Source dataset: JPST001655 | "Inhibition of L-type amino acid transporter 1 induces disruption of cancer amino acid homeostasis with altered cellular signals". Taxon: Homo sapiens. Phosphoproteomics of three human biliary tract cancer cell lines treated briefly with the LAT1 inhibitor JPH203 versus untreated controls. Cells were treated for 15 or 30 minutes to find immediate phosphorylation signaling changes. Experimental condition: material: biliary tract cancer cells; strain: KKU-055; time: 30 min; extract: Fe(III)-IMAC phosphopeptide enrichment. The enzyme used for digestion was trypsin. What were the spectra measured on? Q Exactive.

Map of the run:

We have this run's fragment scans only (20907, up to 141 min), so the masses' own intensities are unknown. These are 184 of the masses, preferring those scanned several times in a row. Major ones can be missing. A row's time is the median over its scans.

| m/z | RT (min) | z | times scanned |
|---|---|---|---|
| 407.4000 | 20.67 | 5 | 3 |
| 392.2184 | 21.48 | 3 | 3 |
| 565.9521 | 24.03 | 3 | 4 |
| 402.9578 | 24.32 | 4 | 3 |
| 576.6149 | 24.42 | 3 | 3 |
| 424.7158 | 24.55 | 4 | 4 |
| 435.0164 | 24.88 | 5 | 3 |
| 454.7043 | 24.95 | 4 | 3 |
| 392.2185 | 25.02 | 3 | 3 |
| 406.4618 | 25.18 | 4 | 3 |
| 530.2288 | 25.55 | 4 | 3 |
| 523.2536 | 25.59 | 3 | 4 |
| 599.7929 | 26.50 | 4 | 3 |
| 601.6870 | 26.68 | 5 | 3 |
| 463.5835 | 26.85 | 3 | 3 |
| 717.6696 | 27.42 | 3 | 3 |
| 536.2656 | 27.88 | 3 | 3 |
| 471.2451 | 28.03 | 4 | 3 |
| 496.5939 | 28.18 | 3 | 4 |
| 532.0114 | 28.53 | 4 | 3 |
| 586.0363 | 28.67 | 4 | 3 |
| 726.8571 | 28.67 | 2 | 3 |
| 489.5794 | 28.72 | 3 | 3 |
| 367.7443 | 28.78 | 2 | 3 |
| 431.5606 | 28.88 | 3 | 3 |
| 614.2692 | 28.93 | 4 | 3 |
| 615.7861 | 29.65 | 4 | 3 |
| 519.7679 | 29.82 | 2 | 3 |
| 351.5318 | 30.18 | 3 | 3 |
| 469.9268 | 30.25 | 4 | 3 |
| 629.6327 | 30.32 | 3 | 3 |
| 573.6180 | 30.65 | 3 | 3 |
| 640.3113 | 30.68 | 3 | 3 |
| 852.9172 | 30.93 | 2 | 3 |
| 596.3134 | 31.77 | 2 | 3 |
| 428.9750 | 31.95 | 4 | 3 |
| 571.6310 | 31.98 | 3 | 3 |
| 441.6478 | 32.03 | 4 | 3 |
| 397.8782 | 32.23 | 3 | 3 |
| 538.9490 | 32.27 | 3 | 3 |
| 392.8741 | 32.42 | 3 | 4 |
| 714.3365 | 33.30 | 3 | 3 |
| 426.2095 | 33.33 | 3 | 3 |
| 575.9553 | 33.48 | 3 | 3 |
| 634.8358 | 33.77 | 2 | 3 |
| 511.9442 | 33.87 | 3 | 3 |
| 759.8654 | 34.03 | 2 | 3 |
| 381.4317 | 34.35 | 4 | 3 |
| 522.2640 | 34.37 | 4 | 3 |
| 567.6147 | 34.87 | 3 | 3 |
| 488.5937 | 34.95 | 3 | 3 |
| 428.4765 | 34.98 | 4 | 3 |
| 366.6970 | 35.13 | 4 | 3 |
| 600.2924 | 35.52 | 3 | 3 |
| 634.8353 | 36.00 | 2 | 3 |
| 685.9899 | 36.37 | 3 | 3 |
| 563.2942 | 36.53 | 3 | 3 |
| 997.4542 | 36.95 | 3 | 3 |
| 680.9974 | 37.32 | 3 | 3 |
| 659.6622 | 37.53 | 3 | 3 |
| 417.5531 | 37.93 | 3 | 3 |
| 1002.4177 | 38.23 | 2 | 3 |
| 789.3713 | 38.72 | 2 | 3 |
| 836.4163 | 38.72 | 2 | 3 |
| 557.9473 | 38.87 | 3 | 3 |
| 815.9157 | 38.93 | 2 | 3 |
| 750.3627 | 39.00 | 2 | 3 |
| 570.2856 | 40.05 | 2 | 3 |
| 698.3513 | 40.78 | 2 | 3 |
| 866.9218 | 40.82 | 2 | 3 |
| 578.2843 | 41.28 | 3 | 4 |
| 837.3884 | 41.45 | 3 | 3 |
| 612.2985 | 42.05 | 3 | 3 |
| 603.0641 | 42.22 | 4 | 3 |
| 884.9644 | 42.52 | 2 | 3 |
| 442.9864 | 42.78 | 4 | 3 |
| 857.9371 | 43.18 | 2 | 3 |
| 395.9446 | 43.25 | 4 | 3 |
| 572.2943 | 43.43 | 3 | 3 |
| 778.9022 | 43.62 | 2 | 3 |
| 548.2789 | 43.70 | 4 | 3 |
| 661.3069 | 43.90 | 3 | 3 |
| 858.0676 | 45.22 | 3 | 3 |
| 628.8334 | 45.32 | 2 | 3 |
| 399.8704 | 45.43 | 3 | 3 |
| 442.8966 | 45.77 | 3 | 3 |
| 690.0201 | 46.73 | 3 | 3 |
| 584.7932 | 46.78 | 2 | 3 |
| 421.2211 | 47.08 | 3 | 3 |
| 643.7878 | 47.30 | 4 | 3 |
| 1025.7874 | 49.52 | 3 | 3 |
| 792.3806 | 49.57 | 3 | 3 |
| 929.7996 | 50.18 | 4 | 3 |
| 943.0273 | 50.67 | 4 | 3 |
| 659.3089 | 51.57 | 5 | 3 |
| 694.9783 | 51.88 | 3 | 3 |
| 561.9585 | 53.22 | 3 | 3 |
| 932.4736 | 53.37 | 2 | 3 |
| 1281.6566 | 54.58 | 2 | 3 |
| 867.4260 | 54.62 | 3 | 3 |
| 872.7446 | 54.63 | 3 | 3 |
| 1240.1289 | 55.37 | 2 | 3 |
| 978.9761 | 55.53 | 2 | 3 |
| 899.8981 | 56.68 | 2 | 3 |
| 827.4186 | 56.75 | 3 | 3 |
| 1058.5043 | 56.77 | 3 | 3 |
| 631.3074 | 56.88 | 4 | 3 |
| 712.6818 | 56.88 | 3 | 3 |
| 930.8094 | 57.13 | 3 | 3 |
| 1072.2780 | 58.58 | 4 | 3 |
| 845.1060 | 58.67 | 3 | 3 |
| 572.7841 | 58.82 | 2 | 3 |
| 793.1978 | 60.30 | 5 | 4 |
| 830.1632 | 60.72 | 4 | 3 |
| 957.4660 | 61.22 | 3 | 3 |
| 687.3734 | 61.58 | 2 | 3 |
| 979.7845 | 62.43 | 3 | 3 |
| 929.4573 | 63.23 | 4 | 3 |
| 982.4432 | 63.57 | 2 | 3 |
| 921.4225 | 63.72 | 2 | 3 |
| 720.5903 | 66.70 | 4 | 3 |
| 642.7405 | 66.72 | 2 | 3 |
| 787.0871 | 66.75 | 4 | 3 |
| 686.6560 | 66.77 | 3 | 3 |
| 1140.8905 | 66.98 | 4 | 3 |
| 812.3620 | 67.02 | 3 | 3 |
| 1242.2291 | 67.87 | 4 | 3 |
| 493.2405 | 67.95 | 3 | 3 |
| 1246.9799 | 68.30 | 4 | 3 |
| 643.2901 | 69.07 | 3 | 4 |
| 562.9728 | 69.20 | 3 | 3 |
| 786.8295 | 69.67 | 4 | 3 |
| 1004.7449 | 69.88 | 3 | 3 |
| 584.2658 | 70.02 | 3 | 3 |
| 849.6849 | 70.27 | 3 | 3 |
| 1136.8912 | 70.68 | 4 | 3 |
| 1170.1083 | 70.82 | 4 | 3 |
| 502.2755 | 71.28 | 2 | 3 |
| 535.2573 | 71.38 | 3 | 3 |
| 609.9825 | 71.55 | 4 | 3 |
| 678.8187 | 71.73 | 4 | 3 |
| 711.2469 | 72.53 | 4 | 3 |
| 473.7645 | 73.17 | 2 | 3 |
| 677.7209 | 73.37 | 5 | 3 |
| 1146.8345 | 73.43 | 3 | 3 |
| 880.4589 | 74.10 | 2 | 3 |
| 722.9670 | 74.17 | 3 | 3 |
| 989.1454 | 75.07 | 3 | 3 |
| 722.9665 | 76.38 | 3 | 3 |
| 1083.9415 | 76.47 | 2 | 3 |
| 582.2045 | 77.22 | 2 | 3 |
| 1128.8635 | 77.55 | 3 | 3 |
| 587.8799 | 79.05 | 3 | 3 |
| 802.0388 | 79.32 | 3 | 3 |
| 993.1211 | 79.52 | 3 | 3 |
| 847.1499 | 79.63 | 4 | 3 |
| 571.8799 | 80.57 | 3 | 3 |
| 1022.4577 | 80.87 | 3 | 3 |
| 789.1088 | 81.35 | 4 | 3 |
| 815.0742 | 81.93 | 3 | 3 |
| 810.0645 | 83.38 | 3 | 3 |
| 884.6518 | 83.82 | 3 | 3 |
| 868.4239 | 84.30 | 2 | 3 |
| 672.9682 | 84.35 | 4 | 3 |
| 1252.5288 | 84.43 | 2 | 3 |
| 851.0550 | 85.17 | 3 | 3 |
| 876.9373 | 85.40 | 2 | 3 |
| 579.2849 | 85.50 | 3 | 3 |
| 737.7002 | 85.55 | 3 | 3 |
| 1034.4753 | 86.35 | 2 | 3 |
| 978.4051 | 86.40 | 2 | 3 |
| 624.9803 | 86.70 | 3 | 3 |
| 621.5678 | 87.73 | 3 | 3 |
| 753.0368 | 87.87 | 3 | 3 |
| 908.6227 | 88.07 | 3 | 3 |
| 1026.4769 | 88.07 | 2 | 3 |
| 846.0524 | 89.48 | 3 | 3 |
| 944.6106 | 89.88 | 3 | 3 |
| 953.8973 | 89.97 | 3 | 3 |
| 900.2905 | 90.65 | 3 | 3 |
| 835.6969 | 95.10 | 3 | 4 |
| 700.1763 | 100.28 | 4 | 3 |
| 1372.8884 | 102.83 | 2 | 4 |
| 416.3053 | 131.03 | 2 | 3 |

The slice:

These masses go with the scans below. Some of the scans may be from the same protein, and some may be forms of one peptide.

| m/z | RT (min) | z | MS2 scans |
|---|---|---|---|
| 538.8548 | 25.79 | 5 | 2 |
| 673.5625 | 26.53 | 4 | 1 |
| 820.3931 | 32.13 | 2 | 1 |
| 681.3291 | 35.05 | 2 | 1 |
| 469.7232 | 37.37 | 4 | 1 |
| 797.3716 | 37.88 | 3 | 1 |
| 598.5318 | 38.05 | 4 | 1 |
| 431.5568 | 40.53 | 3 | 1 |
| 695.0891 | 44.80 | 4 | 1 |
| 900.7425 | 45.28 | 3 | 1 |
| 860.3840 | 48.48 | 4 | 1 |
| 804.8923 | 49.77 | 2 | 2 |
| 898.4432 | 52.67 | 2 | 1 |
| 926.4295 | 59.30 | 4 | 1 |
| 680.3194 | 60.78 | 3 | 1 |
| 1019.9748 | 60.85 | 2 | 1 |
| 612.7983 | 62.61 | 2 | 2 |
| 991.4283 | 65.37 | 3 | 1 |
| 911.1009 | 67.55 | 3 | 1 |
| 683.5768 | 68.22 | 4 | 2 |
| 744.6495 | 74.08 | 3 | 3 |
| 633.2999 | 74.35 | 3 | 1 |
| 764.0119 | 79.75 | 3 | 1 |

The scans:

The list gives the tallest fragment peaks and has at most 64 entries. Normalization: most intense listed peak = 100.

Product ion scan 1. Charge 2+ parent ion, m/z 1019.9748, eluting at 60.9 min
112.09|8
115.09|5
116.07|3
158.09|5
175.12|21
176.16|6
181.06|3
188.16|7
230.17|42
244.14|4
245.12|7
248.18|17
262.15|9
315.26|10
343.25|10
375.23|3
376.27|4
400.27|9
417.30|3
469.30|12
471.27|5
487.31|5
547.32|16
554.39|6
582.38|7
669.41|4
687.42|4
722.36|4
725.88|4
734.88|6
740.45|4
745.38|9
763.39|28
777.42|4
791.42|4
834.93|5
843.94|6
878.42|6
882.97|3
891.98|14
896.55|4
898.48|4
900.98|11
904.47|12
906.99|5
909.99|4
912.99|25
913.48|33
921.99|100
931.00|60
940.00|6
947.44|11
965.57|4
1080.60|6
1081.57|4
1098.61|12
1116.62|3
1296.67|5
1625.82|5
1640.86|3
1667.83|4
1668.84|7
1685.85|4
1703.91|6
Ranking:
1. (tmt)-LGSLS(ph)ARS(ph)DSEATISR (0.55)
2. (tmt)-LGS(ph)LSARS(ph)DSEATISR (0.20)
3. (tmt)-LGSLS(ph)ARSDS(ph)EATISR (0.15)
4. (tmt)-LGS(ph)LSARSDS(ph)EATISR (0.05)
Protein: Centrosomal protein of 170 kDa (CEP170, Q5SW79)
Assignments, taking the likeliest candidate: 112.09 [immonium R-NH3], 158.09 [y1-NH3], 175.12 [y1], 230.17 [tag ion], 244.14 [y2-H2O], 245.12 [y2-NH3], 262.15 [y2], 315.26 [a1], 343.25 [b1], 375.23 [y3], 400.27 [b2], 469.30 [b3-H2O], 487.31 [b3], 547.32 [y5], 582.38 [b4-H2O], 669.41 [b5-H3PO4], 740.45 [b6-H3PO4], 745.38 [y7-H2O], 763.39 [y7], 878.42 [y8], 896.55 [b7-H3PO4], 947.44 [y9-H3PO4]

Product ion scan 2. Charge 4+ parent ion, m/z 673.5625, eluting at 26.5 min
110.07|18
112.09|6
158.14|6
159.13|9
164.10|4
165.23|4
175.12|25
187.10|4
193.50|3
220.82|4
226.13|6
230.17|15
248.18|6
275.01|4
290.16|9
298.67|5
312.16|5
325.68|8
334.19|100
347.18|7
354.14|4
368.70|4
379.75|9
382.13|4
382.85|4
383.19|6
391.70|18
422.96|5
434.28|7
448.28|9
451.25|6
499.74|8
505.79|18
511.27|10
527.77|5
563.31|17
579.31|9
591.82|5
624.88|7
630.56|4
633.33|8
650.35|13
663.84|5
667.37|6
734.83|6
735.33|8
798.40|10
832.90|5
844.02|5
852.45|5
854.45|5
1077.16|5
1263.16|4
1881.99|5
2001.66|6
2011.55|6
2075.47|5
Ranking:
1. (tmt)-GNK(tmt)HDDGT(ph)QSDSEN(deam)AGAHRR (0.90)
Protein: Centrosomal protein of 170 kDa (CEP170, Q5SW79)
Assignments: 110.07 [immonium H], 112.09 [immonium R-NH3], 175.12 [y1], 226.13 [y3-NH3^2], 230.17 [tag ion], 290.16 [y5-NH3^2], 298.67 [y5^2], 325.68 [y6-NH3^2], 334.19 [y6^2], 379.75 [b3^2], 383.19 [y7-NH3^2], 391.70 [y7^2], 448.28 [b4^2], 451.25 [y3-NH3], 499.74 [y9^2], 505.79 [b5^2], 563.31 [b6^2], 579.31 [y5-NH3], 591.82 [b7^2], 633.33 [b8-H3PO4^2], 650.35 [y6-NH3], 667.37 [y6], 734.83 [y14-H3PO4^2], 735.33 [y14-H3PO4^2 iso1], 798.40 [b11-H3PO4^2]

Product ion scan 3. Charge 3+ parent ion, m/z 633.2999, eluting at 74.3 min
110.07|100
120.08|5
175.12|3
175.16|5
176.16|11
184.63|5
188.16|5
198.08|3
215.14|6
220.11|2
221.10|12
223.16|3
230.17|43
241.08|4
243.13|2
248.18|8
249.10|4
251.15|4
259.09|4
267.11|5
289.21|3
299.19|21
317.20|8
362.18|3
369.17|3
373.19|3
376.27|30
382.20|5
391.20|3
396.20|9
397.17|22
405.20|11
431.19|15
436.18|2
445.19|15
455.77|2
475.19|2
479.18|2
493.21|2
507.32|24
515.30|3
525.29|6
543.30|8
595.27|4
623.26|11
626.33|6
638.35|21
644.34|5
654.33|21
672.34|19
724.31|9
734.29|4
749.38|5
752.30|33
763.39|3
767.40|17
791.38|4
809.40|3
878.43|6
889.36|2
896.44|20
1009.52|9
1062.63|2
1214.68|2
Ranking:
1. (tmt)-S(ph)PEEHLEEMMK(tmt) (0.99)
Protein: Tyrosine-protein kinase BAZ1B (BAZ1B, Q9UIG0)
Assignments: 110.07 [immonium H], 215.14 [internal-LE-CO], 223.16 [internal-HL-CO], 230.17 [tag ion], 241.08 [internal-EE-H2O], 243.13 [internal-LE], 249.10 [internal-EH-H2O], 251.15 [internal-HL], 259.09 [internal-EE], 267.11 [internal-EH], 369.17 [a1], 376.27 [y1], 396.20 [b5-H3PO4^2], 397.17 [b1], 436.18 [b5-H2O^2], 445.19 [b5^2], 493.21 [internal-PEEH], 507.32 [y2], 525.29 [b3-H3PO4], 595.27 [a3], 623.26 [b3], 638.35 [y3], 654.33 [b4-H3PO4], 724.31 [a4], 734.29 [b4-H2O], 749.38 [y4-H2O], 752.30 [b4], 767.40 [y4], 791.38 [b5-H3PO4], 878.43 [y5-H2O], 889.36 [b5], 896.44 [y5], 1009.52 [y6]

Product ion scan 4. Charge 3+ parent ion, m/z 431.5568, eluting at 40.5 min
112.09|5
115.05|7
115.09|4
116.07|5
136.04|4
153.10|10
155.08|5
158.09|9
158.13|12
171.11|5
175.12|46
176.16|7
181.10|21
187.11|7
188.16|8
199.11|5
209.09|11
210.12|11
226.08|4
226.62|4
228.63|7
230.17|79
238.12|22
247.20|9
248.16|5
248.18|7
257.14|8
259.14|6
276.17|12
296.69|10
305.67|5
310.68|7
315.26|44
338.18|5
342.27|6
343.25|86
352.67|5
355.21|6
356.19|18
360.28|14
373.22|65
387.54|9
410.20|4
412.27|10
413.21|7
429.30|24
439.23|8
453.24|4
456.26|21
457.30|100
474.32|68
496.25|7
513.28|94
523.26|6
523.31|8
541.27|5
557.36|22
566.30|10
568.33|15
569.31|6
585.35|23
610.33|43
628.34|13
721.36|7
Ranking:
1. (tmt)-LNQPGT(ph)PTR (0.99)
Protein: Dual specificity mitogen-activated protein kinase kinase 2 (MAP2K2, P36507)
Assignments: 112.09 [immonium R-NH3], 155.08 [internal-PG], 158.09 [y1-NH3], 171.11 [internal-PT-CO], 175.12 [y1], 181.10 [internal-PT-H2O], 187.11 [y3^2], 199.11 [internal-PT], 228.63 [y4-H3PO4^2], 230.17 [tag ion], 257.14 [y5-H3PO4^2], 259.14 [y2-NH3], 276.17 [y2], 305.67 [y6-H3PO4^2], 315.26 [a1], 343.25 [b1], 355.21 [y3-H2O], 356.19 [y3-NH3], 373.22 [y3], 429.30 [a2], 456.26 [y4-H3PO4], 457.30 [b2], 513.28 [y5-H3PO4], 557.36 [a3], 568.33 [b3-NH3], 585.35 [b3], 610.33 [y6-H3PO4]

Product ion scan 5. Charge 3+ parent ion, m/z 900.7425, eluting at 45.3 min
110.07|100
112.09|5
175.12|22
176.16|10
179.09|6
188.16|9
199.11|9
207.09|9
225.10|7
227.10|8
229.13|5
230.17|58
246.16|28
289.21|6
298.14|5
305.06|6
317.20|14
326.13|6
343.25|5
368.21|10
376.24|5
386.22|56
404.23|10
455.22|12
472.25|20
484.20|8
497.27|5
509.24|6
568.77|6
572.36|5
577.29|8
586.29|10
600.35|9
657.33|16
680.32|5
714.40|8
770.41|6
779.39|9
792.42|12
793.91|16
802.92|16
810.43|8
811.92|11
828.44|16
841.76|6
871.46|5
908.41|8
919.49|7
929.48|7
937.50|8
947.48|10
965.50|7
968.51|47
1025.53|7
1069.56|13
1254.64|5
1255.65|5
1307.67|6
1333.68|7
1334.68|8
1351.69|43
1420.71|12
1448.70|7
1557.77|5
Ranking:
1. (tmt)-SS(ph)PVNNHHS(ph)PGQTPTLGQPEAR (0.98)
Protein: Centrosomal protein of 170 kDa (CEP170, Q5SW79) (or a close relative)
Assignments: 110.07 [immonium H], 112.09 [immonium R-NH3], 175.12 [y1], 199.11 [internal-TP], 227.10 [internal-PE], 229.13 [y2-NH3], 230.17 [tag ion], 246.16 [y2], 289.21 [a1], 298.14 [internal-PEA], 305.06 [internal-HS(ph)], 317.20 [b1], 386.22 [b2-H3PO4], 455.22 [y4-NH3], 472.25 [y4], 484.20 [b2], 497.27 [internal-PTLGQ], 657.33 [y6], 680.32 [b4], 770.41 [y7], 779.39 [y15-H3PO4^2], 810.43 [b6-H3PO4], 871.46 [y8], 908.41 [b6], 947.48 [b7-H3PO4], 968.51 [y9], 1069.56 [y10], 1254.64 [y12], 1255.65 [y12 iso1], 1333.68 [y13-H2O], 1334.68 [y13-H2O iso1], 1351.69 [y13], 1420.71 [y14-H3PO4], 1557.77 [y15-H3PO4]

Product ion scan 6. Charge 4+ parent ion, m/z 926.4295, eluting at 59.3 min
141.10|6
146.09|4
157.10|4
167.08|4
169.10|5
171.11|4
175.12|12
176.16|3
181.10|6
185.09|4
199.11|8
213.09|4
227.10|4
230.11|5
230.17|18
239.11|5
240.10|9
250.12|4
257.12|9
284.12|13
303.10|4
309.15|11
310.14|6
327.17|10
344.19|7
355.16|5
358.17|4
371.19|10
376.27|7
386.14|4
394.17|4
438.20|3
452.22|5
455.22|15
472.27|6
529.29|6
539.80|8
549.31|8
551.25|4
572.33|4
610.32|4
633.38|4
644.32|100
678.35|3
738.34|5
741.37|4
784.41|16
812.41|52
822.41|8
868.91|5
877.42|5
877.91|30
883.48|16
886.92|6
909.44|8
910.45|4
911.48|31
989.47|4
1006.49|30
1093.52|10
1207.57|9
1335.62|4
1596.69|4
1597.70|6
Ranking:
1. (tmt)-GGQGDPAVPTQQPADPST(ph)PEQQNSPSGSEQFVR (0.75)
2. (tmt)-GGQGDPAVPT(ph)QQPADPSTPEQQNSPSGSEQFVR (0.10)
3. (tmt)-GGQGDPAVPTQQPADPS(ph)TPEQQNSPSGSEQFVR (0.10)
Protein: Isoform 2 of Zinc finger protein 185 (ZNF185, O15231-2) (or a close relative)
Assignments, taking the likeliest candidate: 141.10 [internal-PA-CO], 157.10 [internal-PS-CO], 167.08 [internal-PS-H2O], 169.10 [internal-PA], 171.11 [internal-AV], 175.12 [y1], 181.10 [internal-PT-H2O], 185.09 [internal-PS], 199.11 [internal-PT], 213.09 [internal-DP], 227.10 [internal-PE], 230.11 [internal-TQ], 230.17 [tag ion], 257.12 [internal-QQ], 284.12 [internal-DPA], 309.15 [internal-PTQ-H2O], 327.17 [internal-PTQ], 355.16 [internal-PEQ], 358.17 [internal-TQQ], 455.22 [y8^2], 472.27 [b3], 529.29 [b4], 549.31 [y4], 644.32 [b5], 678.35 [y5], 741.37 [b6], 784.41 [a7], 812.41 [b7], 822.41 [y7], 883.48 [a8], 886.92 [y16-H3PO4^2], 909.44 [y8], 911.48 [b8], 989.47 [y9-NH3], 1006.49 [y9], 1093.52 [y10], 1207.57 [y11], 1335.62 [y12]

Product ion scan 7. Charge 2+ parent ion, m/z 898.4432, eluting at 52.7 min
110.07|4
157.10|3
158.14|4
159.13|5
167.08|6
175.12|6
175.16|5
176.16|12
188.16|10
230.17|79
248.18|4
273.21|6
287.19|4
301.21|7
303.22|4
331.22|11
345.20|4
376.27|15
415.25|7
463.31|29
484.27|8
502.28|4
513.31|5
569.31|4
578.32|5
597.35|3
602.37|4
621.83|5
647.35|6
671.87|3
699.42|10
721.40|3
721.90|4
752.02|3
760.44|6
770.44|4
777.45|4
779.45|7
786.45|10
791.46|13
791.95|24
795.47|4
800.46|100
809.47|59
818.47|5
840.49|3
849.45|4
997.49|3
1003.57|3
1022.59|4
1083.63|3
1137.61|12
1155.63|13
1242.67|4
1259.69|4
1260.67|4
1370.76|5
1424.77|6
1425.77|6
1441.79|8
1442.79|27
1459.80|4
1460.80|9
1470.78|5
Ranking:
1. (tmt)-ANS(ph)ISRLS(ph)DSK(tmt) (0.90)
2. (tmt)-ANSIS(ph)RLS(ph)DSK(tmt) (0.05)
Protein: Centrosomal protein of 170 kDa (CEP170, Q5SW79)
Assignments, taking the likeliest candidate: 230.17 [tag ion], 273.21 [a1], 301.21 [b1], 376.27 [y1], 415.25 [b2], 463.31 [y2], 484.27 [b3-H3PO4], 502.28 [y7-H3PO4^2], 597.35 [b4-H3PO4], 647.35 [y4-H3PO4], 760.44 [y5-H3PO4], 840.49 [b6-H3PO4], 849.45 [p-H3PO4^2], 997.49 [y6-NH3], 1003.57 [y7-H3PO4]

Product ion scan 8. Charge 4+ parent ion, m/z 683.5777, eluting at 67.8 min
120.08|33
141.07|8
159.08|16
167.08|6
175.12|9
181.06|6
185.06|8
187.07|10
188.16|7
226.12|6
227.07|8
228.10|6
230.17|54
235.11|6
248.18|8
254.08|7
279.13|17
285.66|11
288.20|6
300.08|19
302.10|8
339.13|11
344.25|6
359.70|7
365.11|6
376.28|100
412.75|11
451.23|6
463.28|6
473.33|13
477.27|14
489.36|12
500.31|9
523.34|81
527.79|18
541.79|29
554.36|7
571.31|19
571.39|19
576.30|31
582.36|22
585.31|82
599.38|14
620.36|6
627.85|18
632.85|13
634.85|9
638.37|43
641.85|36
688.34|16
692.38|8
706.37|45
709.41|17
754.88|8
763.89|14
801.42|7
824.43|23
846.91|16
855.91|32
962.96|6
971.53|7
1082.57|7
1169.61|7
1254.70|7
Ranking:
1. (tmt)-RNVPQEESLEDS(ph)DVDADFK(tmt) (0.98)
Protein: Importin subunit alpha-4 (KPNA3, O00505)
Assignments: 120.08 [immonium F], 159.08 [internal-DA-CO], 187.07 [internal-DA], 226.12 [internal-PQ], 230.17 [tag ion], 302.10 [internal-DAD], 376.28 [y1], 412.75 [b5^2], 477.27 [b6^2], 500.31 [b2], 523.34 [y2], 541.79 [b7^2], 571.39 [a3], 576.30 [b8-H2O^2], 582.36 [b3-NH3], 585.31 [b8^2], 599.38 [b3], 620.36 [y3-H2O], 632.85 [b9-H2O^2], 638.37 [y3], 641.85 [b9^2], 692.38 [y4-NH3], 706.37 [b10^2], 709.41 [y4], 754.88 [b11-H2O^2], 763.89 [b11^2], 824.43 [y5], 855.91 [b13-H3PO4^2], 962.96 [b15-H3PO4^2], 1082.57 [b7], 1169.61 [b8]

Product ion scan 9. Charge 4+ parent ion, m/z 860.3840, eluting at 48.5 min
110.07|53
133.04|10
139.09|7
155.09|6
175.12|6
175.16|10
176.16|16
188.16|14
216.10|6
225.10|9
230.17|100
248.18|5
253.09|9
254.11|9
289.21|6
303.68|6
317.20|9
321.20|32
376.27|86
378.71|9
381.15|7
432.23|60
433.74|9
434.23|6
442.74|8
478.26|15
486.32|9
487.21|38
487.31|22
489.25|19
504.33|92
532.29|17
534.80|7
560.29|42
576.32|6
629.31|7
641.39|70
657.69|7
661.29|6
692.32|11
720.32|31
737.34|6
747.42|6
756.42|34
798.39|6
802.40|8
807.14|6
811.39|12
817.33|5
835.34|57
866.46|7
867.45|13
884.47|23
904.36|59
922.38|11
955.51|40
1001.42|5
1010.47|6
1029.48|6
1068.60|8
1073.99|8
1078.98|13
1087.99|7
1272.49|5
Ranking:
1. (tmt)-SDGAC(cam)DSPS(ph)S(ph)DK(tmt)ENSSQIAQDHQK(tmt) (0.15)
2. (tmt)-SDGAC(cam)DSPSS(ph)DK(tmt)ENS(ph)SQIAQDHQK(tmt) (0.15)
3. (tmt)-SDGAC(cam)DS(ph)PSS(ph)DK(tmt)ENSSQIAQDHQK(tmt) (0.10)
4. (tmt)-SDGAC(cam)DSPS(ph)SDK(tmt)ENS(ph)SQIAQDHQK(tmt) (0.10)
5. another sequence or form (0.50)
Protein: Tyrosine-protein kinase BAZ1B (BAZ1B, Q9UIG0), if the peptide is right
Assignments, taking the likeliest candidate: 110.07 [immonium H], 133.04 [immonium C(cam)], 216.10 [internal-SQ], 225.10 [internal-DH-CO], 230.17 [tag ion], 253.09 [internal-DH], 289.21 [a1], 317.20 [b1], 321.20 [y3^2], 376.27 [y1], 378.71 [y4^2], 381.15 [internal-QDH], 432.23 [b2], 433.74 [y5-H2O^2], 434.23 [y5-NH3^2], 442.74 [y5^2], 478.26 [y6^2], 486.32 [y2-H2O], 487.31 [y2-NH3], 489.25 [b3], 504.33 [y2], 532.29 [a4], 534.80 [y7^2], 560.29 [b4], 641.39 [y3], 657.69 [y13^3], 692.32 [a5], 720.32 [b5], 756.42 [y4], 817.33 [b6-H2O], 835.34 [b6], 866.46 [y5-H2O], 867.45 [y5-NH3], 884.47 [y5], 904.36 [b7-H2O], 922.38 [b7], 955.51 [y6], 1001.42 [b8-H2O], 1068.60 [y7]

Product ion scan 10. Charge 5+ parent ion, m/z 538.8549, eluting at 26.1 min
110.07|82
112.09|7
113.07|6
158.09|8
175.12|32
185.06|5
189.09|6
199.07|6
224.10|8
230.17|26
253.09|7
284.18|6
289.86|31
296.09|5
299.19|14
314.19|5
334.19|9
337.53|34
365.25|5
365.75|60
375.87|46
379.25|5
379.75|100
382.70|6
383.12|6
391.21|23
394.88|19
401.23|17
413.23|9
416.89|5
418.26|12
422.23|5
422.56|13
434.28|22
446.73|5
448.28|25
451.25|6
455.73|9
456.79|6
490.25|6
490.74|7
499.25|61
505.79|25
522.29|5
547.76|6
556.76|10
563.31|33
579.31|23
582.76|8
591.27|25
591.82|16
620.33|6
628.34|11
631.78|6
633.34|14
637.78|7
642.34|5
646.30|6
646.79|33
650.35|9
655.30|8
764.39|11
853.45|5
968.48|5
Against scan 2, the neutral mass is about 0.98 Da lighter. The peaks in common include scan 2's b3^2, b4^2, b5^2, b6^2, b7^2, y1 and y6^2. Shifted by that mass, divided by the ion's charge: scan 2's y7^2 to 391.21, y9^2 to 499.25.
Ranking:
1. (tmt)-GNK(tmt)HDDGTQS(ph)DSENAGAHRR (0.65)
2. (tmt)-GNK(tmt)HDDGTQSDS(ph)ENAGAHRR (0.30)
Protein: Centrosomal protein of 170 kDa (CEP170, Q5SW79)
Assignments, taking the likeliest candidate: 110.07 [immonium H], 112.09 [immonium R-NH3], 158.09 [y1-NH3], 175.12 [y1], 230.17 [tag ion], 253.09 [internal-HD], 299.19 [b4^3], 314.19 [y2-NH3], 334.19 [y6^2], 337.53 [b5^3], 375.87 [b6^3], 379.75 [b3^2], 382.70 [y7-NH3^2], 391.21 [y7^2], 394.88 [b7^3], 401.23 [b2], 422.23 [internal-GAHR], 446.73 [y8-H2O^2], 448.28 [b4^2], 451.25 [y3-NH3], 455.73 [y8^2], 490.25 [y9-H2O^2], 490.74 [y9-NH3^2], 499.25 [y9^2], 505.79 [b5^2], 522.29 [y4-NH3], 547.76 [y10-H2O^2], 556.76 [y10^2], 563.31 [b6^2], 579.31 [y5-NH3], 591.27 [y11-H3PO4^2], 591.82 [b7^2], 633.34 [b8-H2O^2], 642.34 [b8^2], 650.35 [y6-NH3], 655.30 [y12-H3PO4^2], 764.39 [y7-NH3]

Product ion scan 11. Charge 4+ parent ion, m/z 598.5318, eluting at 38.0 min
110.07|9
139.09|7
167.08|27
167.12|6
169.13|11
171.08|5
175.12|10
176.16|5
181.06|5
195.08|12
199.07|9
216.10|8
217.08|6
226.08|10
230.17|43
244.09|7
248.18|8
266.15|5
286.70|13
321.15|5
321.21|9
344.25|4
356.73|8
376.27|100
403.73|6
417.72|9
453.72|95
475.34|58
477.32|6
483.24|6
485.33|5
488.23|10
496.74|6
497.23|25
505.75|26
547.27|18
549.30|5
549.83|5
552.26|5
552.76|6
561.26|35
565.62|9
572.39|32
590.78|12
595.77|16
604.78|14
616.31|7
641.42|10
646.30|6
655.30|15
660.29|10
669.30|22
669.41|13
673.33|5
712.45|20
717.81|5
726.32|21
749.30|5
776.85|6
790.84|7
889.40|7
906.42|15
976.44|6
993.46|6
Ranking:
1. (tmt)-RSC(cam)GTDSQSENEAS(ph)PVK(tmt) picked at isotope +1 (0.99)
Protein: AN1-type zinc finger protein 3 (ZFAND3, Q9H8U3)
Assignments: 199.07 [internal-TD-H2O], 216.10 [internal-SQ], 217.08 [internal-TD], 226.08 [internal-EN-H2O], 230.17 [tag ion], 244.09 [internal-EN], 286.70 [y3^2], 321.21 [y4-H3PO4^2], 356.73 [y5-H3PO4^2], 376.27 [y1], 453.72 [b6^2], 475.34 [y2], 488.23 [b7-H2O^2], 497.23 [b7^2], 552.26 [b8-H2O^2], 552.76 [b8-H2O^2 iso1], 561.26 [b8^2], 572.39 [y3], 595.77 [b9-H2O^2], 604.78 [b9^2], 616.31 [b3-NH3], 641.42 [y4-H3PO4], 660.29 [b10-H2O^2], 669.30 [b10^2], 673.33 [b4-NH3], 712.45 [y5-H3PO4], 717.81 [b11-NH3^2], 726.32 [b11^2], 790.84 [b12^2], 889.40 [b6-NH3], 906.42 [b6], 976.44 [b7-NH3], 993.46 [b7]

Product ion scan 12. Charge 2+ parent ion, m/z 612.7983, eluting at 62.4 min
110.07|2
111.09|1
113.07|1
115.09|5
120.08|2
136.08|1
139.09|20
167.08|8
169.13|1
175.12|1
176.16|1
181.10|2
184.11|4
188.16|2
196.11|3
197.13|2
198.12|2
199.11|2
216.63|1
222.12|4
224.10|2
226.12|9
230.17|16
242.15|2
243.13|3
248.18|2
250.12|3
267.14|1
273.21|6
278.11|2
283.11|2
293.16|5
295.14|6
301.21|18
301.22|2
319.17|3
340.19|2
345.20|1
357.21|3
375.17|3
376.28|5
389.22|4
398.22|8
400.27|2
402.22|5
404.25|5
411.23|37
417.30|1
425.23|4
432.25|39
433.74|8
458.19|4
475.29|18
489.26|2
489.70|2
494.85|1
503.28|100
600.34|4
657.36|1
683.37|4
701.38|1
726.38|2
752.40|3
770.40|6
Ranking:
1. (tmt)-AMAPTS(ph)PQI (0.98)
Protein: Large ribosomal subunit protein bL9m (MRPL9, Q9BYD2)
Assignments: 181.10 [internal-PT-H2O], 198.12 [internal-PQ-CO], 199.11 [internal-PT], 226.12 [internal-PQ], 230.17 [tag ion], 242.15 [y2-H2O], 243.13 [y2-NH3], 273.21 [a1], 301.21 [b1], 340.19 [y3-NH3], 357.21 [y3], 404.25 [a2], 432.25 [b2], 475.29 [a3], 503.28 [b3], 600.34 [b4], 683.37 [b5-H2O], 701.38 [b5], 770.40 [b6-H3PO4]

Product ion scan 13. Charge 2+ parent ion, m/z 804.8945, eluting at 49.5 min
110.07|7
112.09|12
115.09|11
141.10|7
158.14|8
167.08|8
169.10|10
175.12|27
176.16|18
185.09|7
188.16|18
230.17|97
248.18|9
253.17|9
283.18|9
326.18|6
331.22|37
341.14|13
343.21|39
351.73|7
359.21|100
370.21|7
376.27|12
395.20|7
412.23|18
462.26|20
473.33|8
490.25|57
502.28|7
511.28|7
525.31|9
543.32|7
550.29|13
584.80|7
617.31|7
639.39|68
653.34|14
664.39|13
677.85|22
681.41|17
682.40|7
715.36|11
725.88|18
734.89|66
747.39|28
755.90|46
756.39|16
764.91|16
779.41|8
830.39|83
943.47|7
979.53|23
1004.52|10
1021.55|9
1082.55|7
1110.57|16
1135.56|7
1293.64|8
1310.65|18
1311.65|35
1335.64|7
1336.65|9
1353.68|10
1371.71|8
Ranking:
1. (tmt)-EMPQDLRS(ph)PAR (0.99)
Protein: Small glutamine-rich tetratricopeptide repeat-containing protein alpha (SGTA, O43765)
Assignments: 112.09 [immonium R-NH3], 141.10 [internal-PA-CO], 169.10 [internal-PA], 175.12 [y1], 230.17 [tag ion], 326.18 [y3-NH3], 331.22 [a1], 341.14 [internal-PQD], 343.21 [y3], 359.21 [b1], 412.23 [y4-H3PO4], 462.26 [a2], 490.25 [b2], 511.28 [y9-H3PO4^2], 550.29 [b7^2], 584.80 [b8-H3PO4^2], 681.41 [y6-H3PO4], 715.36 [b4], 755.90 [p-H3PO4^2], 830.39 [b5], 943.47 [b6], 1021.55 [y9-H3PO4], 1082.55 [b7-NH3]

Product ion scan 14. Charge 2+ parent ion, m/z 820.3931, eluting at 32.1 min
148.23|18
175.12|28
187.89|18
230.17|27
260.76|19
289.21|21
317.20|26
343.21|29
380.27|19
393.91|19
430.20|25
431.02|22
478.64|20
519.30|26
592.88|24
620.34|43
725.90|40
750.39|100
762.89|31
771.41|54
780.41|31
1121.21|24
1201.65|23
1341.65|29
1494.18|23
Ranking:
1. (tmt)-STTTPPRC(cam)S(ph)PAR (0.90)
Protein: Helicase SRCAP (SRCAP, Q6ZRS2)
Assignments: 175.12 [y1], 230.17 [tag ion], 289.21 [a1], 317.20 [b1], 343.21 [y3], 519.30 [b3], 620.34 [b4], 771.41 [p-H3PO4^2]

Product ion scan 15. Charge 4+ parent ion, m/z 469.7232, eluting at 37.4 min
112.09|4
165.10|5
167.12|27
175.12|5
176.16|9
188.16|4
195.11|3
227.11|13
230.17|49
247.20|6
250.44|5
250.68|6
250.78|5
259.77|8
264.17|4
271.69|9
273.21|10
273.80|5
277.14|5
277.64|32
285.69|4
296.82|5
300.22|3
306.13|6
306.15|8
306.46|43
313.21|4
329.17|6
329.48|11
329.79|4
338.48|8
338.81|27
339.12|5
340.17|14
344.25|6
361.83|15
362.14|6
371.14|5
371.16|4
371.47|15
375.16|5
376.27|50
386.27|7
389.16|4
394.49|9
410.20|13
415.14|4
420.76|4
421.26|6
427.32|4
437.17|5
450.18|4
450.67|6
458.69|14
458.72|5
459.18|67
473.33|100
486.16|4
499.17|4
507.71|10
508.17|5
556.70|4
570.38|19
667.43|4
Ranking:
1. (tmt)-RQS(ph)S(ph)ADGSQPPK(tmt) (0.35)
2. (tmt)-RQSS(ph)ADGS(ph)QPPK(tmt) (0.30)
3. (tmt)-RQS(ph)SADGS(ph)QPPK(tmt) (0.25)
Protein: Retinoblastoma-binding protein 5 (RBBP5, Q15291)
Assignments, taking the likeliest candidate: 112.09 [immonium R-NH3], 230.17 [tag ion], 285.69 [y3^2], 376.27 [y1], 386.27 [b1], 473.33 [y2], 570.38 [y3]

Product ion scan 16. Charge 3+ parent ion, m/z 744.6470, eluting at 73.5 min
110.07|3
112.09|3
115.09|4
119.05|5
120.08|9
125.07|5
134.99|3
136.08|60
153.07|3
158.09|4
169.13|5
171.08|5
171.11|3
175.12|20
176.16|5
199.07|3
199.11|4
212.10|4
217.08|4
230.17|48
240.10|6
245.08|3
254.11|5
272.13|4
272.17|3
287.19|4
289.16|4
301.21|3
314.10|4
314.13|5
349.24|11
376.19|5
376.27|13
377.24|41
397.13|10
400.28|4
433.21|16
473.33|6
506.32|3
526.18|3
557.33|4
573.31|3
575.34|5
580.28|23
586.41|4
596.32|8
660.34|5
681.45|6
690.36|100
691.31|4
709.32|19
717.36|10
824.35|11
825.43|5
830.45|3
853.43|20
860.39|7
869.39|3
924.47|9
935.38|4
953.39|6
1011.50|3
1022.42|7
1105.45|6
Ranking:
1. (tmt)-FPTDYASTS(ph)EDEFGSNR (0.80)
2. (tmt)-FPTDYAST(ph)SEDEFGSNR (0.15)
Protein: Centrosomal protein of 170 kDa (CEP170, Q5SW79)
Assignments, taking the likeliest candidate: 112.09 [immonium R-NH3], 120.08 [immonium F], 136.08 [immonium Y], 158.09 [y1-NH3], 171.11 [internal-PT-CO], 175.12 [y1], 199.07 [internal-TD-H2O], 199.11 [internal-PT], 217.08 [internal-TD], 230.17 [tag ion], 245.08 [internal-ED], 272.13 [y2-NH3], 289.16 [y2], 314.13 [internal-PTD], 349.24 [a1], 376.19 [y3], 377.24 [b1], 433.21 [y4], 557.33 [b3-H2O], 575.34 [b3], 580.28 [y5], 690.36 [b4], 691.31 [y6-H2O], 709.32 [y6], 824.35 [y7], 825.43 [a5], 853.43 [b5], 924.47 [b6], 935.38 [y8-H2O], 953.39 [y8], 1011.50 [b7], 1022.42 [y9-H3PO4]

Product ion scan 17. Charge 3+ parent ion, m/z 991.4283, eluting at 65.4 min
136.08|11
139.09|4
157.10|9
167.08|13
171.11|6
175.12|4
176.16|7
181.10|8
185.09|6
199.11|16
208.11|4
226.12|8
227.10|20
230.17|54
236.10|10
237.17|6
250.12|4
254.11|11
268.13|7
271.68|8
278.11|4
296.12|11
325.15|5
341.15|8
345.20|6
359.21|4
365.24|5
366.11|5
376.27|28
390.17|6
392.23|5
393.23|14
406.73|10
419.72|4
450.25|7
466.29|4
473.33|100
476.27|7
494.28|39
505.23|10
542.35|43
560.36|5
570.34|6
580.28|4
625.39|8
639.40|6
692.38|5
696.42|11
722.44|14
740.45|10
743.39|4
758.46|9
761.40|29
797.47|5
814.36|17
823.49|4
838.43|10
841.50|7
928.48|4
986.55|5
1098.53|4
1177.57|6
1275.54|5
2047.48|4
Ranking:
1. (tmt)-YTPTS(ph)PS(ph)YSPSSPEYTPTS(ph)PK(tmt) (0.65)
2. (tmt)-YTPTS(ph)PSYS(ph)PSSPEYTPT(ph)SPK(tmt) (0.10)
3. (tmt)-YTPTS(ph)PS(ph)YSPSSPEYT(ph)PTSPK(tmt) (0.10)
4. another sequence or form (0.15)
Protein: DNA-directed RNA polymerase II subunit RPB1 (POLR2A, P24928)
Assignments, taking the likeliest candidate: 136.08 [immonium Y], 157.10 [internal-SP-CO], 167.08 [internal-SP-H2O], 171.11 [internal-TP-CO], 181.10 [internal-TP-H2O], 185.09 [internal-SP], 199.11 [internal-TP], 227.10 [internal-PE], 230.17 [tag ion], 237.17 [y2^2], 271.68 [y3-H3PO4^2], 365.24 [a1], 366.11 [internal-PTS(ph)], 376.27 [y1], 390.17 [internal-PEY], 393.23 [b1], 419.72 [y5^2], 466.29 [a2], 473.33 [y2], 476.27 [b2-H2O], 494.28 [b2], 542.35 [y3-H3PO4], 692.38 [b4], 740.45 [y5-H3PO4], 761.40 [b5-H3PO4], 838.43 [y5], 841.50 [y6-H3PO4], 1275.54 [b9-H3PO4]

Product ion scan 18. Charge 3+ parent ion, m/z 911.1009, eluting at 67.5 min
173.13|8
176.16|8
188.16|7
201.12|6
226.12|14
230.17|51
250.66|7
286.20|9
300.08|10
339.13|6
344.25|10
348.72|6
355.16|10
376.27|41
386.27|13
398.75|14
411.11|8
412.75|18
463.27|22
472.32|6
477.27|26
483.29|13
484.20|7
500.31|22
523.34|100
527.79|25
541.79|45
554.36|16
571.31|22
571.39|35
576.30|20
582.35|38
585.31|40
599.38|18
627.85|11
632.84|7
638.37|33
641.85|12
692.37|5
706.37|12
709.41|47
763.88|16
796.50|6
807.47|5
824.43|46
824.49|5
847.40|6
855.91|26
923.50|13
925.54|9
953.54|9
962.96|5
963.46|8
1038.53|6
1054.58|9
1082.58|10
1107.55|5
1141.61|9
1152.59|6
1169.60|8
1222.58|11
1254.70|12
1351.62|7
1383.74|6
Same neutral mass as scan 8, in a different charge state and at about the same time. Recurring here: scan 8's b9^2, b10^2, b11^2, y1, y2, y3, y4 and y5.
Ranking:
1. (tmt)-RNVPQEESLEDS(ph)DVDADFK(tmt) (0.99)
Protein: Importin subunit alpha-4 (KPNA3, O00505)
Assignments: 173.13 [internal-SL-CO], 201.12 [internal-SL], 226.12 [internal-PQ], 230.17 [tag ion], 250.66 [b2^2], 348.72 [b4^2], 355.16 [internal-PQE], 376.27 [y1], 386.27 [b1], 412.75 [b5^2], 472.32 [a2], 477.27 [b6^2], 483.29 [b2-NH3], 484.20 [internal-PQEE], 500.31 [b2], 523.34 [y2], 541.79 [b7^2], 571.39 [a3], 576.30 [b8-H2O^2], 582.35 [b3-NH3], 585.31 [b8^2], 599.38 [b3], 632.84 [b9-H2O^2], 638.37 [y3], 641.85 [b9^2], 692.37 [y4-NH3], 706.37 [b10^2], 709.41 [y4], 763.88 [b11^2], 796.50 [a5], 807.47 [b5-NH3], 824.43 [y5], 824.49 [b5], 855.91 [b13-H3PO4^2], 923.50 [y6], 925.54 [a6], 953.54 [b6], 962.96 [b15-H3PO4^2], 963.46 [b15-H3PO4^2 iso1], 1038.53 [y7], 1054.58 [a7], 1082.58 [b7], 1107.55 [y8-H3PO4], 1141.61 [a8], 1152.59 [b8-NH3], 1169.60 [b8], 1222.58 [y9-H3PO4], 1351.62 [y10-H3PO4]

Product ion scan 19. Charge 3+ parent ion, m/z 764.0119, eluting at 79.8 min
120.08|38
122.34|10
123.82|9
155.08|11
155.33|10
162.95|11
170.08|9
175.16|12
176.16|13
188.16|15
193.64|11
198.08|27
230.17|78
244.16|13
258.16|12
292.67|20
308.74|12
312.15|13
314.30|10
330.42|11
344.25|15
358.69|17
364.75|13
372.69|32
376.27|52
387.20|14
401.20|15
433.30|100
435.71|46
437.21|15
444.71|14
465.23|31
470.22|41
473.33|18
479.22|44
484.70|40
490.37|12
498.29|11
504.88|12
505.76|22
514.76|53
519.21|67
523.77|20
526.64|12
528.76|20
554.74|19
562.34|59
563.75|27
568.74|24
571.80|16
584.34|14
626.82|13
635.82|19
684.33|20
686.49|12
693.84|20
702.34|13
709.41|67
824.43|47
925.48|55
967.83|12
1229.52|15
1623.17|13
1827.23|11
Ranking:
1. (tmt)-RES(ph)C(cam)GS(ph)SVLTDFEGK(tmt) (0.70)
2. (tmt)-RES(ph)C(cam)GSS(ph)VLTDFEGK(tmt) (0.30)
Protein: Isoform 2 of Zinc finger protein 185 (ZNF185, O15231-2) (or a close relative)
Assignments, taking the likeliest candidate: 120.08 [immonium F], 193.64 [b1^2], 230.17 [tag ion], 258.16 [b2^2], 292.67 [b3-H3PO4^2], 372.69 [b4-H3PO4^2], 376.27 [y1], 401.20 [b5-H3PO4^2], 433.30 [y2], 484.70 [b6-H3PO4^2], 498.29 [b2-NH3], 562.34 [y3], 584.34 [b3-H3PO4], 709.41 [y4], 824.43 [y5], 925.48 [y6]

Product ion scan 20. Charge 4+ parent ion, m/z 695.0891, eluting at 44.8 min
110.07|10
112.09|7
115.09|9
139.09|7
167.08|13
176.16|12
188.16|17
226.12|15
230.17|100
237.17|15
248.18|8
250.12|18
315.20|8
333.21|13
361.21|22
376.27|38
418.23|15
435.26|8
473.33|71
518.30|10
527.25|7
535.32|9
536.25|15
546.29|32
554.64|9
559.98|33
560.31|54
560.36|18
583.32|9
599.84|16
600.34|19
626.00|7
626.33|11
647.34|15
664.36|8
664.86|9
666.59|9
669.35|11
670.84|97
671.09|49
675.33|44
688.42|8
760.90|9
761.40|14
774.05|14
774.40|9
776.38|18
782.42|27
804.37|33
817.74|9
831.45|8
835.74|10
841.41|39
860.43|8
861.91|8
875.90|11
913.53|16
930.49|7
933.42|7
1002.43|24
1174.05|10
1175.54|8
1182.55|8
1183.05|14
Ranking:
1. (tmt)-MGQEEES(ph)PPREERPQQSPK(tmt) (0.99)
Protein: Tetratricopeptide repeat protein 31 (TTC31, Q49AM3)
Assignments: 112.09 [immonium R-NH3], 230.17 [tag ion], 237.17 [y2^2], 333.21 [a1], 361.21 [b1], 376.27 [y1], 418.23 [b2], 473.33 [y2], 518.30 [a3], 535.32 [y7^2], 546.29 [b3], 559.98 [y12^3], 560.31 [y12^3 iso1], 560.36 [y3], 599.84 [y8^2], 600.34 [y8^2 iso1], 647.34 [a4], 664.36 [y9^2], 664.86 [y9^2 iso1], 675.33 [b4], 688.42 [y4], 776.38 [a5], 782.42 [y11-NH3^2], 804.37 [b5], 913.53 [y6], 933.42 [b6], 1002.43 [b7-H3PO4]

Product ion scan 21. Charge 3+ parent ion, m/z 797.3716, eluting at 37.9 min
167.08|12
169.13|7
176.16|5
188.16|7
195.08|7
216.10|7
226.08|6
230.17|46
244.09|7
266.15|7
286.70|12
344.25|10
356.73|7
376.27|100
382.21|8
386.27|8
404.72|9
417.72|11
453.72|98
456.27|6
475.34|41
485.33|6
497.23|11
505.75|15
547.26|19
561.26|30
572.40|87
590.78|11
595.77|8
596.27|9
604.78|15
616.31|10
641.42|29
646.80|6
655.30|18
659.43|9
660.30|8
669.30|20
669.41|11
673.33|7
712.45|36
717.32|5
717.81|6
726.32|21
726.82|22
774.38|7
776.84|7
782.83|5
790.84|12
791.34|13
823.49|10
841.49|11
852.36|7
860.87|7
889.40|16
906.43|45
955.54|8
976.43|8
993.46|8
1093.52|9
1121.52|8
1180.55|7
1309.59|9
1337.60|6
Ranking:
1. (tmt)-RSC(cam)GTDSQSENEAS(ph)PVK(tmt) (0.99)
Protein: AN1-type zinc finger protein 3 (ZFAND3, Q9H8U3)
Assignments: 216.10 [internal-SQ], 226.08 [internal-EN-H2O], 230.17 [tag ion], 244.09 [internal-EN], 286.70 [y3^2], 356.73 [y5-H3PO4^2], 376.27 [y1], 386.27 [b1], 453.72 [b6^2], 456.27 [b2-NH3], 475.34 [y2], 497.23 [b7^2], 561.26 [b8^2], 572.40 [y3], 595.77 [b9-H2O^2], 596.27 [b9-H2O^2 iso1], 604.78 [b9^2], 616.31 [b3-NH3], 641.42 [y4-H3PO4], 660.30 [b10-H2O^2], 669.30 [b10^2], 673.33 [b4-NH3], 712.45 [y5-H3PO4], 717.32 [b11-H2O^2], 717.81 [b11-NH3^2], 726.32 [b11^2], 726.82 [b11^2 iso1], 774.38 [b5-NH3], 790.84 [b12^2], 791.34 [b12^2 iso1], 841.49 [y6-H3PO4], 860.87 [b14-H3PO4^2], 889.40 [b6-NH3], 906.43 [b6], 955.54 [y7-H3PO4], 976.43 [b7-NH3], 993.46 [b7], 1093.52 [a8], 1121.52 [b8], 1309.59 [a10], 1337.60 [b10]

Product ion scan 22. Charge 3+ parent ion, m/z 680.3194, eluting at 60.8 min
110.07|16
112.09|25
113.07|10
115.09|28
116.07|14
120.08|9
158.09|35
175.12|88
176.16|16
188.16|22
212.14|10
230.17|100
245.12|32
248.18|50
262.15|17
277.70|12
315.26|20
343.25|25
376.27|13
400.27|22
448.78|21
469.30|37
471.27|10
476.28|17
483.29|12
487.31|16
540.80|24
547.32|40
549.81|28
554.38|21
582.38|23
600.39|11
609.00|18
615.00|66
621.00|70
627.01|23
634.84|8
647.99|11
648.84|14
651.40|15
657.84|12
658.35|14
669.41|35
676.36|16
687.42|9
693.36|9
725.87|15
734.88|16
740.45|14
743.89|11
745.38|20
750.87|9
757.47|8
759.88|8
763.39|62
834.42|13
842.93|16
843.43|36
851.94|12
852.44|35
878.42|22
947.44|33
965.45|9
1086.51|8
Ranking:
1. (tmt)-LGSLS(ph)ARS(ph)DSEATISR (0.90)
2. (tmt)-LGSLS(ph)ARSDS(ph)EATISR (0.05)
Protein: Centrosomal protein of 170 kDa (CEP170, Q5SW79)
Assignments, taking the likeliest candidate: 112.09 [immonium R-NH3], 158.09 [y1-NH3], 175.12 [y1], 230.17 [tag ion], 245.12 [y2-NH3], 262.15 [y2], 315.26 [a1], 343.25 [b1], 400.27 [b2], 448.78 [b7-H3PO4^2], 469.30 [b3-H2O], 476.28 [y4], 487.31 [b3], 547.32 [y5], 582.38 [b4-H2O], 600.39 [b4], 658.35 [y6-H2O], 669.41 [b5-H3PO4], 676.36 [y6], 740.45 [b6-H3PO4], 745.38 [y7-H2O], 763.39 [y7], 878.42 [y8], 947.44 [y9-H3PO4]

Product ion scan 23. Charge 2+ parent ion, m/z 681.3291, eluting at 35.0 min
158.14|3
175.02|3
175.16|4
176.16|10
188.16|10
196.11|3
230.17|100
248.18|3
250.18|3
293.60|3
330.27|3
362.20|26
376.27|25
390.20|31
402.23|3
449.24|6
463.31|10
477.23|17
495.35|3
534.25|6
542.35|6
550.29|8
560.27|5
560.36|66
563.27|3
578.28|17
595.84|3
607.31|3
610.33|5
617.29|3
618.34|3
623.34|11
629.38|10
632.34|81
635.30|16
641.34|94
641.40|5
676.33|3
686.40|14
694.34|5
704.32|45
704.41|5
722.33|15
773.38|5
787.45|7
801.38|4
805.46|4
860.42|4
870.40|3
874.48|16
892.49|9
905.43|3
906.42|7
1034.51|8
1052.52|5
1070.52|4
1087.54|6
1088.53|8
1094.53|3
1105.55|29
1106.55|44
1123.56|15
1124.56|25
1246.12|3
Ranking:
1. (tmt)-C(cam)STGS(ph)PSK(tmt) (0.99)
Protein: Centrosomal protein of 170 kDa (CEP170, Q5SW79)
Assignments: 230.17 [tag ion], 362.20 [a1], 376.27 [y1], 390.20 [b1], 449.24 [a2], 463.31 [y2], 477.23 [b2], 542.35 [y3-H2O], 550.29 [a3], 560.27 [b3-H2O], 560.36 [y3], 578.28 [b3], 607.31 [a4], 617.29 [b4-H2O], 629.38 [y4-H3PO4], 632.34 [p-H3PO4^2], 635.30 [b4], 686.40 [y5-H3PO4], 704.32 [b5-H3PO4], 787.45 [y6-H3PO4], 801.38 [b6-H3PO4], 874.48 [y7-H3PO4]

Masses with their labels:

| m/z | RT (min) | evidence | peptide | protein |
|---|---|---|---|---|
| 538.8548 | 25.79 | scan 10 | (tmt)-GNK(tmt)HDDGTQS(ph)DSENAGAHRR (site uncertain) | CEP170 |
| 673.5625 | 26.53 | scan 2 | (tmt)-GNK(tmt)HDDGT(ph)QSDSEN(deam)AGAHRR | CEP170 |
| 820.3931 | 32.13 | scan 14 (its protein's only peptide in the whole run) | (tmt)-STTTPPRC(cam)S(ph)PAR | SRCAP (rests on one peptide) |
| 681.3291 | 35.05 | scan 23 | (tmt)-C(cam)STGS(ph)PSK(tmt) | CEP170 |
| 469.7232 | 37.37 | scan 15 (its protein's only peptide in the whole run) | (tmt)-RQS(ph)S(ph)ADGSQPPK(tmt) (site uncertain) | RBBP5 (rests on one peptide) |
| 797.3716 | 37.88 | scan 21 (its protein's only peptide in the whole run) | (tmt)-RSC(cam)GTDSQSENEAS(ph)PVK(tmt) | ZFAND3 (rests on one peptide) |
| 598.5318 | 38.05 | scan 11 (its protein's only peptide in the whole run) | (tmt)-RSC(cam)GTDSQSENEAS(ph)PVK(tmt) picked at isotope +1 | ZFAND3 (rests on one peptide) |
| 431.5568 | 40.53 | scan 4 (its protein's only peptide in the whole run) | (tmt)-LNQPGT(ph)PTR | MAP2K2 (rests on one peptide) |
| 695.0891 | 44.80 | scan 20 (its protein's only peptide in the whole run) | (tmt)-MGQEEES(ph)PPREERPQQSPK(tmt) | TTC31 (rests on one peptide) |
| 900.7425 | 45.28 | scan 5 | (tmt)-SS(ph)PVNNHHS(ph)PGQTPTLGQPEAR | CEP170 (or a close relative) |
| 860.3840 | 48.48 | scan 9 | (tmt)-SDGAC(cam)DSPS(ph)S(ph)DK(tmt)ENSSQIAQDHQK(tmt) (only a guess) | BAZ1B, if the peptide is right |
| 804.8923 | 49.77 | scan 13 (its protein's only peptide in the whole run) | (tmt)-EMPQDLRS(ph)PAR | SGTA (rests on one peptide) |
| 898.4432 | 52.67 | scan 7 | (tmt)-ANS(ph)ISRLS(ph)DSK(tmt) (site uncertain) | CEP170 |
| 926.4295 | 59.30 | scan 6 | (tmt)-GGQGDPAVPTQQPADPST(ph)PEQQNSPSGSEQFVR (site uncertain) | ZNF185 (or a close relative) |
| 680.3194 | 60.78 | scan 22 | (tmt)-LGSLS(ph)ARS(ph)DSEATISR (site uncertain) | CEP170 |
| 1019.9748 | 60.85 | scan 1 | (tmt)-LGSLS(ph)ARS(ph)DSEATISR (site uncertain) | CEP170 |
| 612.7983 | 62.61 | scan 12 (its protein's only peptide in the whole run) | (tmt)-AMAPTS(ph)PQI | MRPL9 (rests on one peptide) |
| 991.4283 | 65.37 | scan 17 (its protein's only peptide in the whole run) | (tmt)-YTPTS(ph)PS(ph)YSPSSPEYTPTS(ph)PK(tmt) (site uncertain) | POLR2A (rests on one peptide) |
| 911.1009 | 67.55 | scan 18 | (tmt)-RNVPQEESLEDS(ph)DVDADFK(tmt) | KPNA3 |
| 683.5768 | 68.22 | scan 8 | (tmt)-RNVPQEESLEDS(ph)DVDADFK(tmt) | KPNA3 |
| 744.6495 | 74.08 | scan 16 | (tmt)-FPTDYASTS(ph)EDEFGSNR (site uncertain) | CEP170 |
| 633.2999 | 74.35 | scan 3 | (tmt)-S(ph)PEEHLEEMMK(tmt) | BAZ1B |
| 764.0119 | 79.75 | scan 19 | (tmt)-RES(ph)C(cam)GS(ph)SVLTDFEGK(tmt) (site uncertain) | ZNF185 (or a close relative) |

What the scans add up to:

- Scans 1, 2, 5, 7, 10, 16, 22 and 23: 6 peptides of Centrosomal protein of 170 kDa (CEP170, Q5SW79). These scans cover residues 370-389, 967-974, 1158-1173, 1203-1213, 1233-1249 and 1521-1542 of its 1584 residues. 1 of the peptides could also come from a close relative.
- Scans 6 and 19: 2 peptides of Isoform 2 of Zinc finger protein 185 (ZNF185, O15231-2). These scans cover residues 226-240 and 259-291 of its 452 residues. Each could also come from a close relative.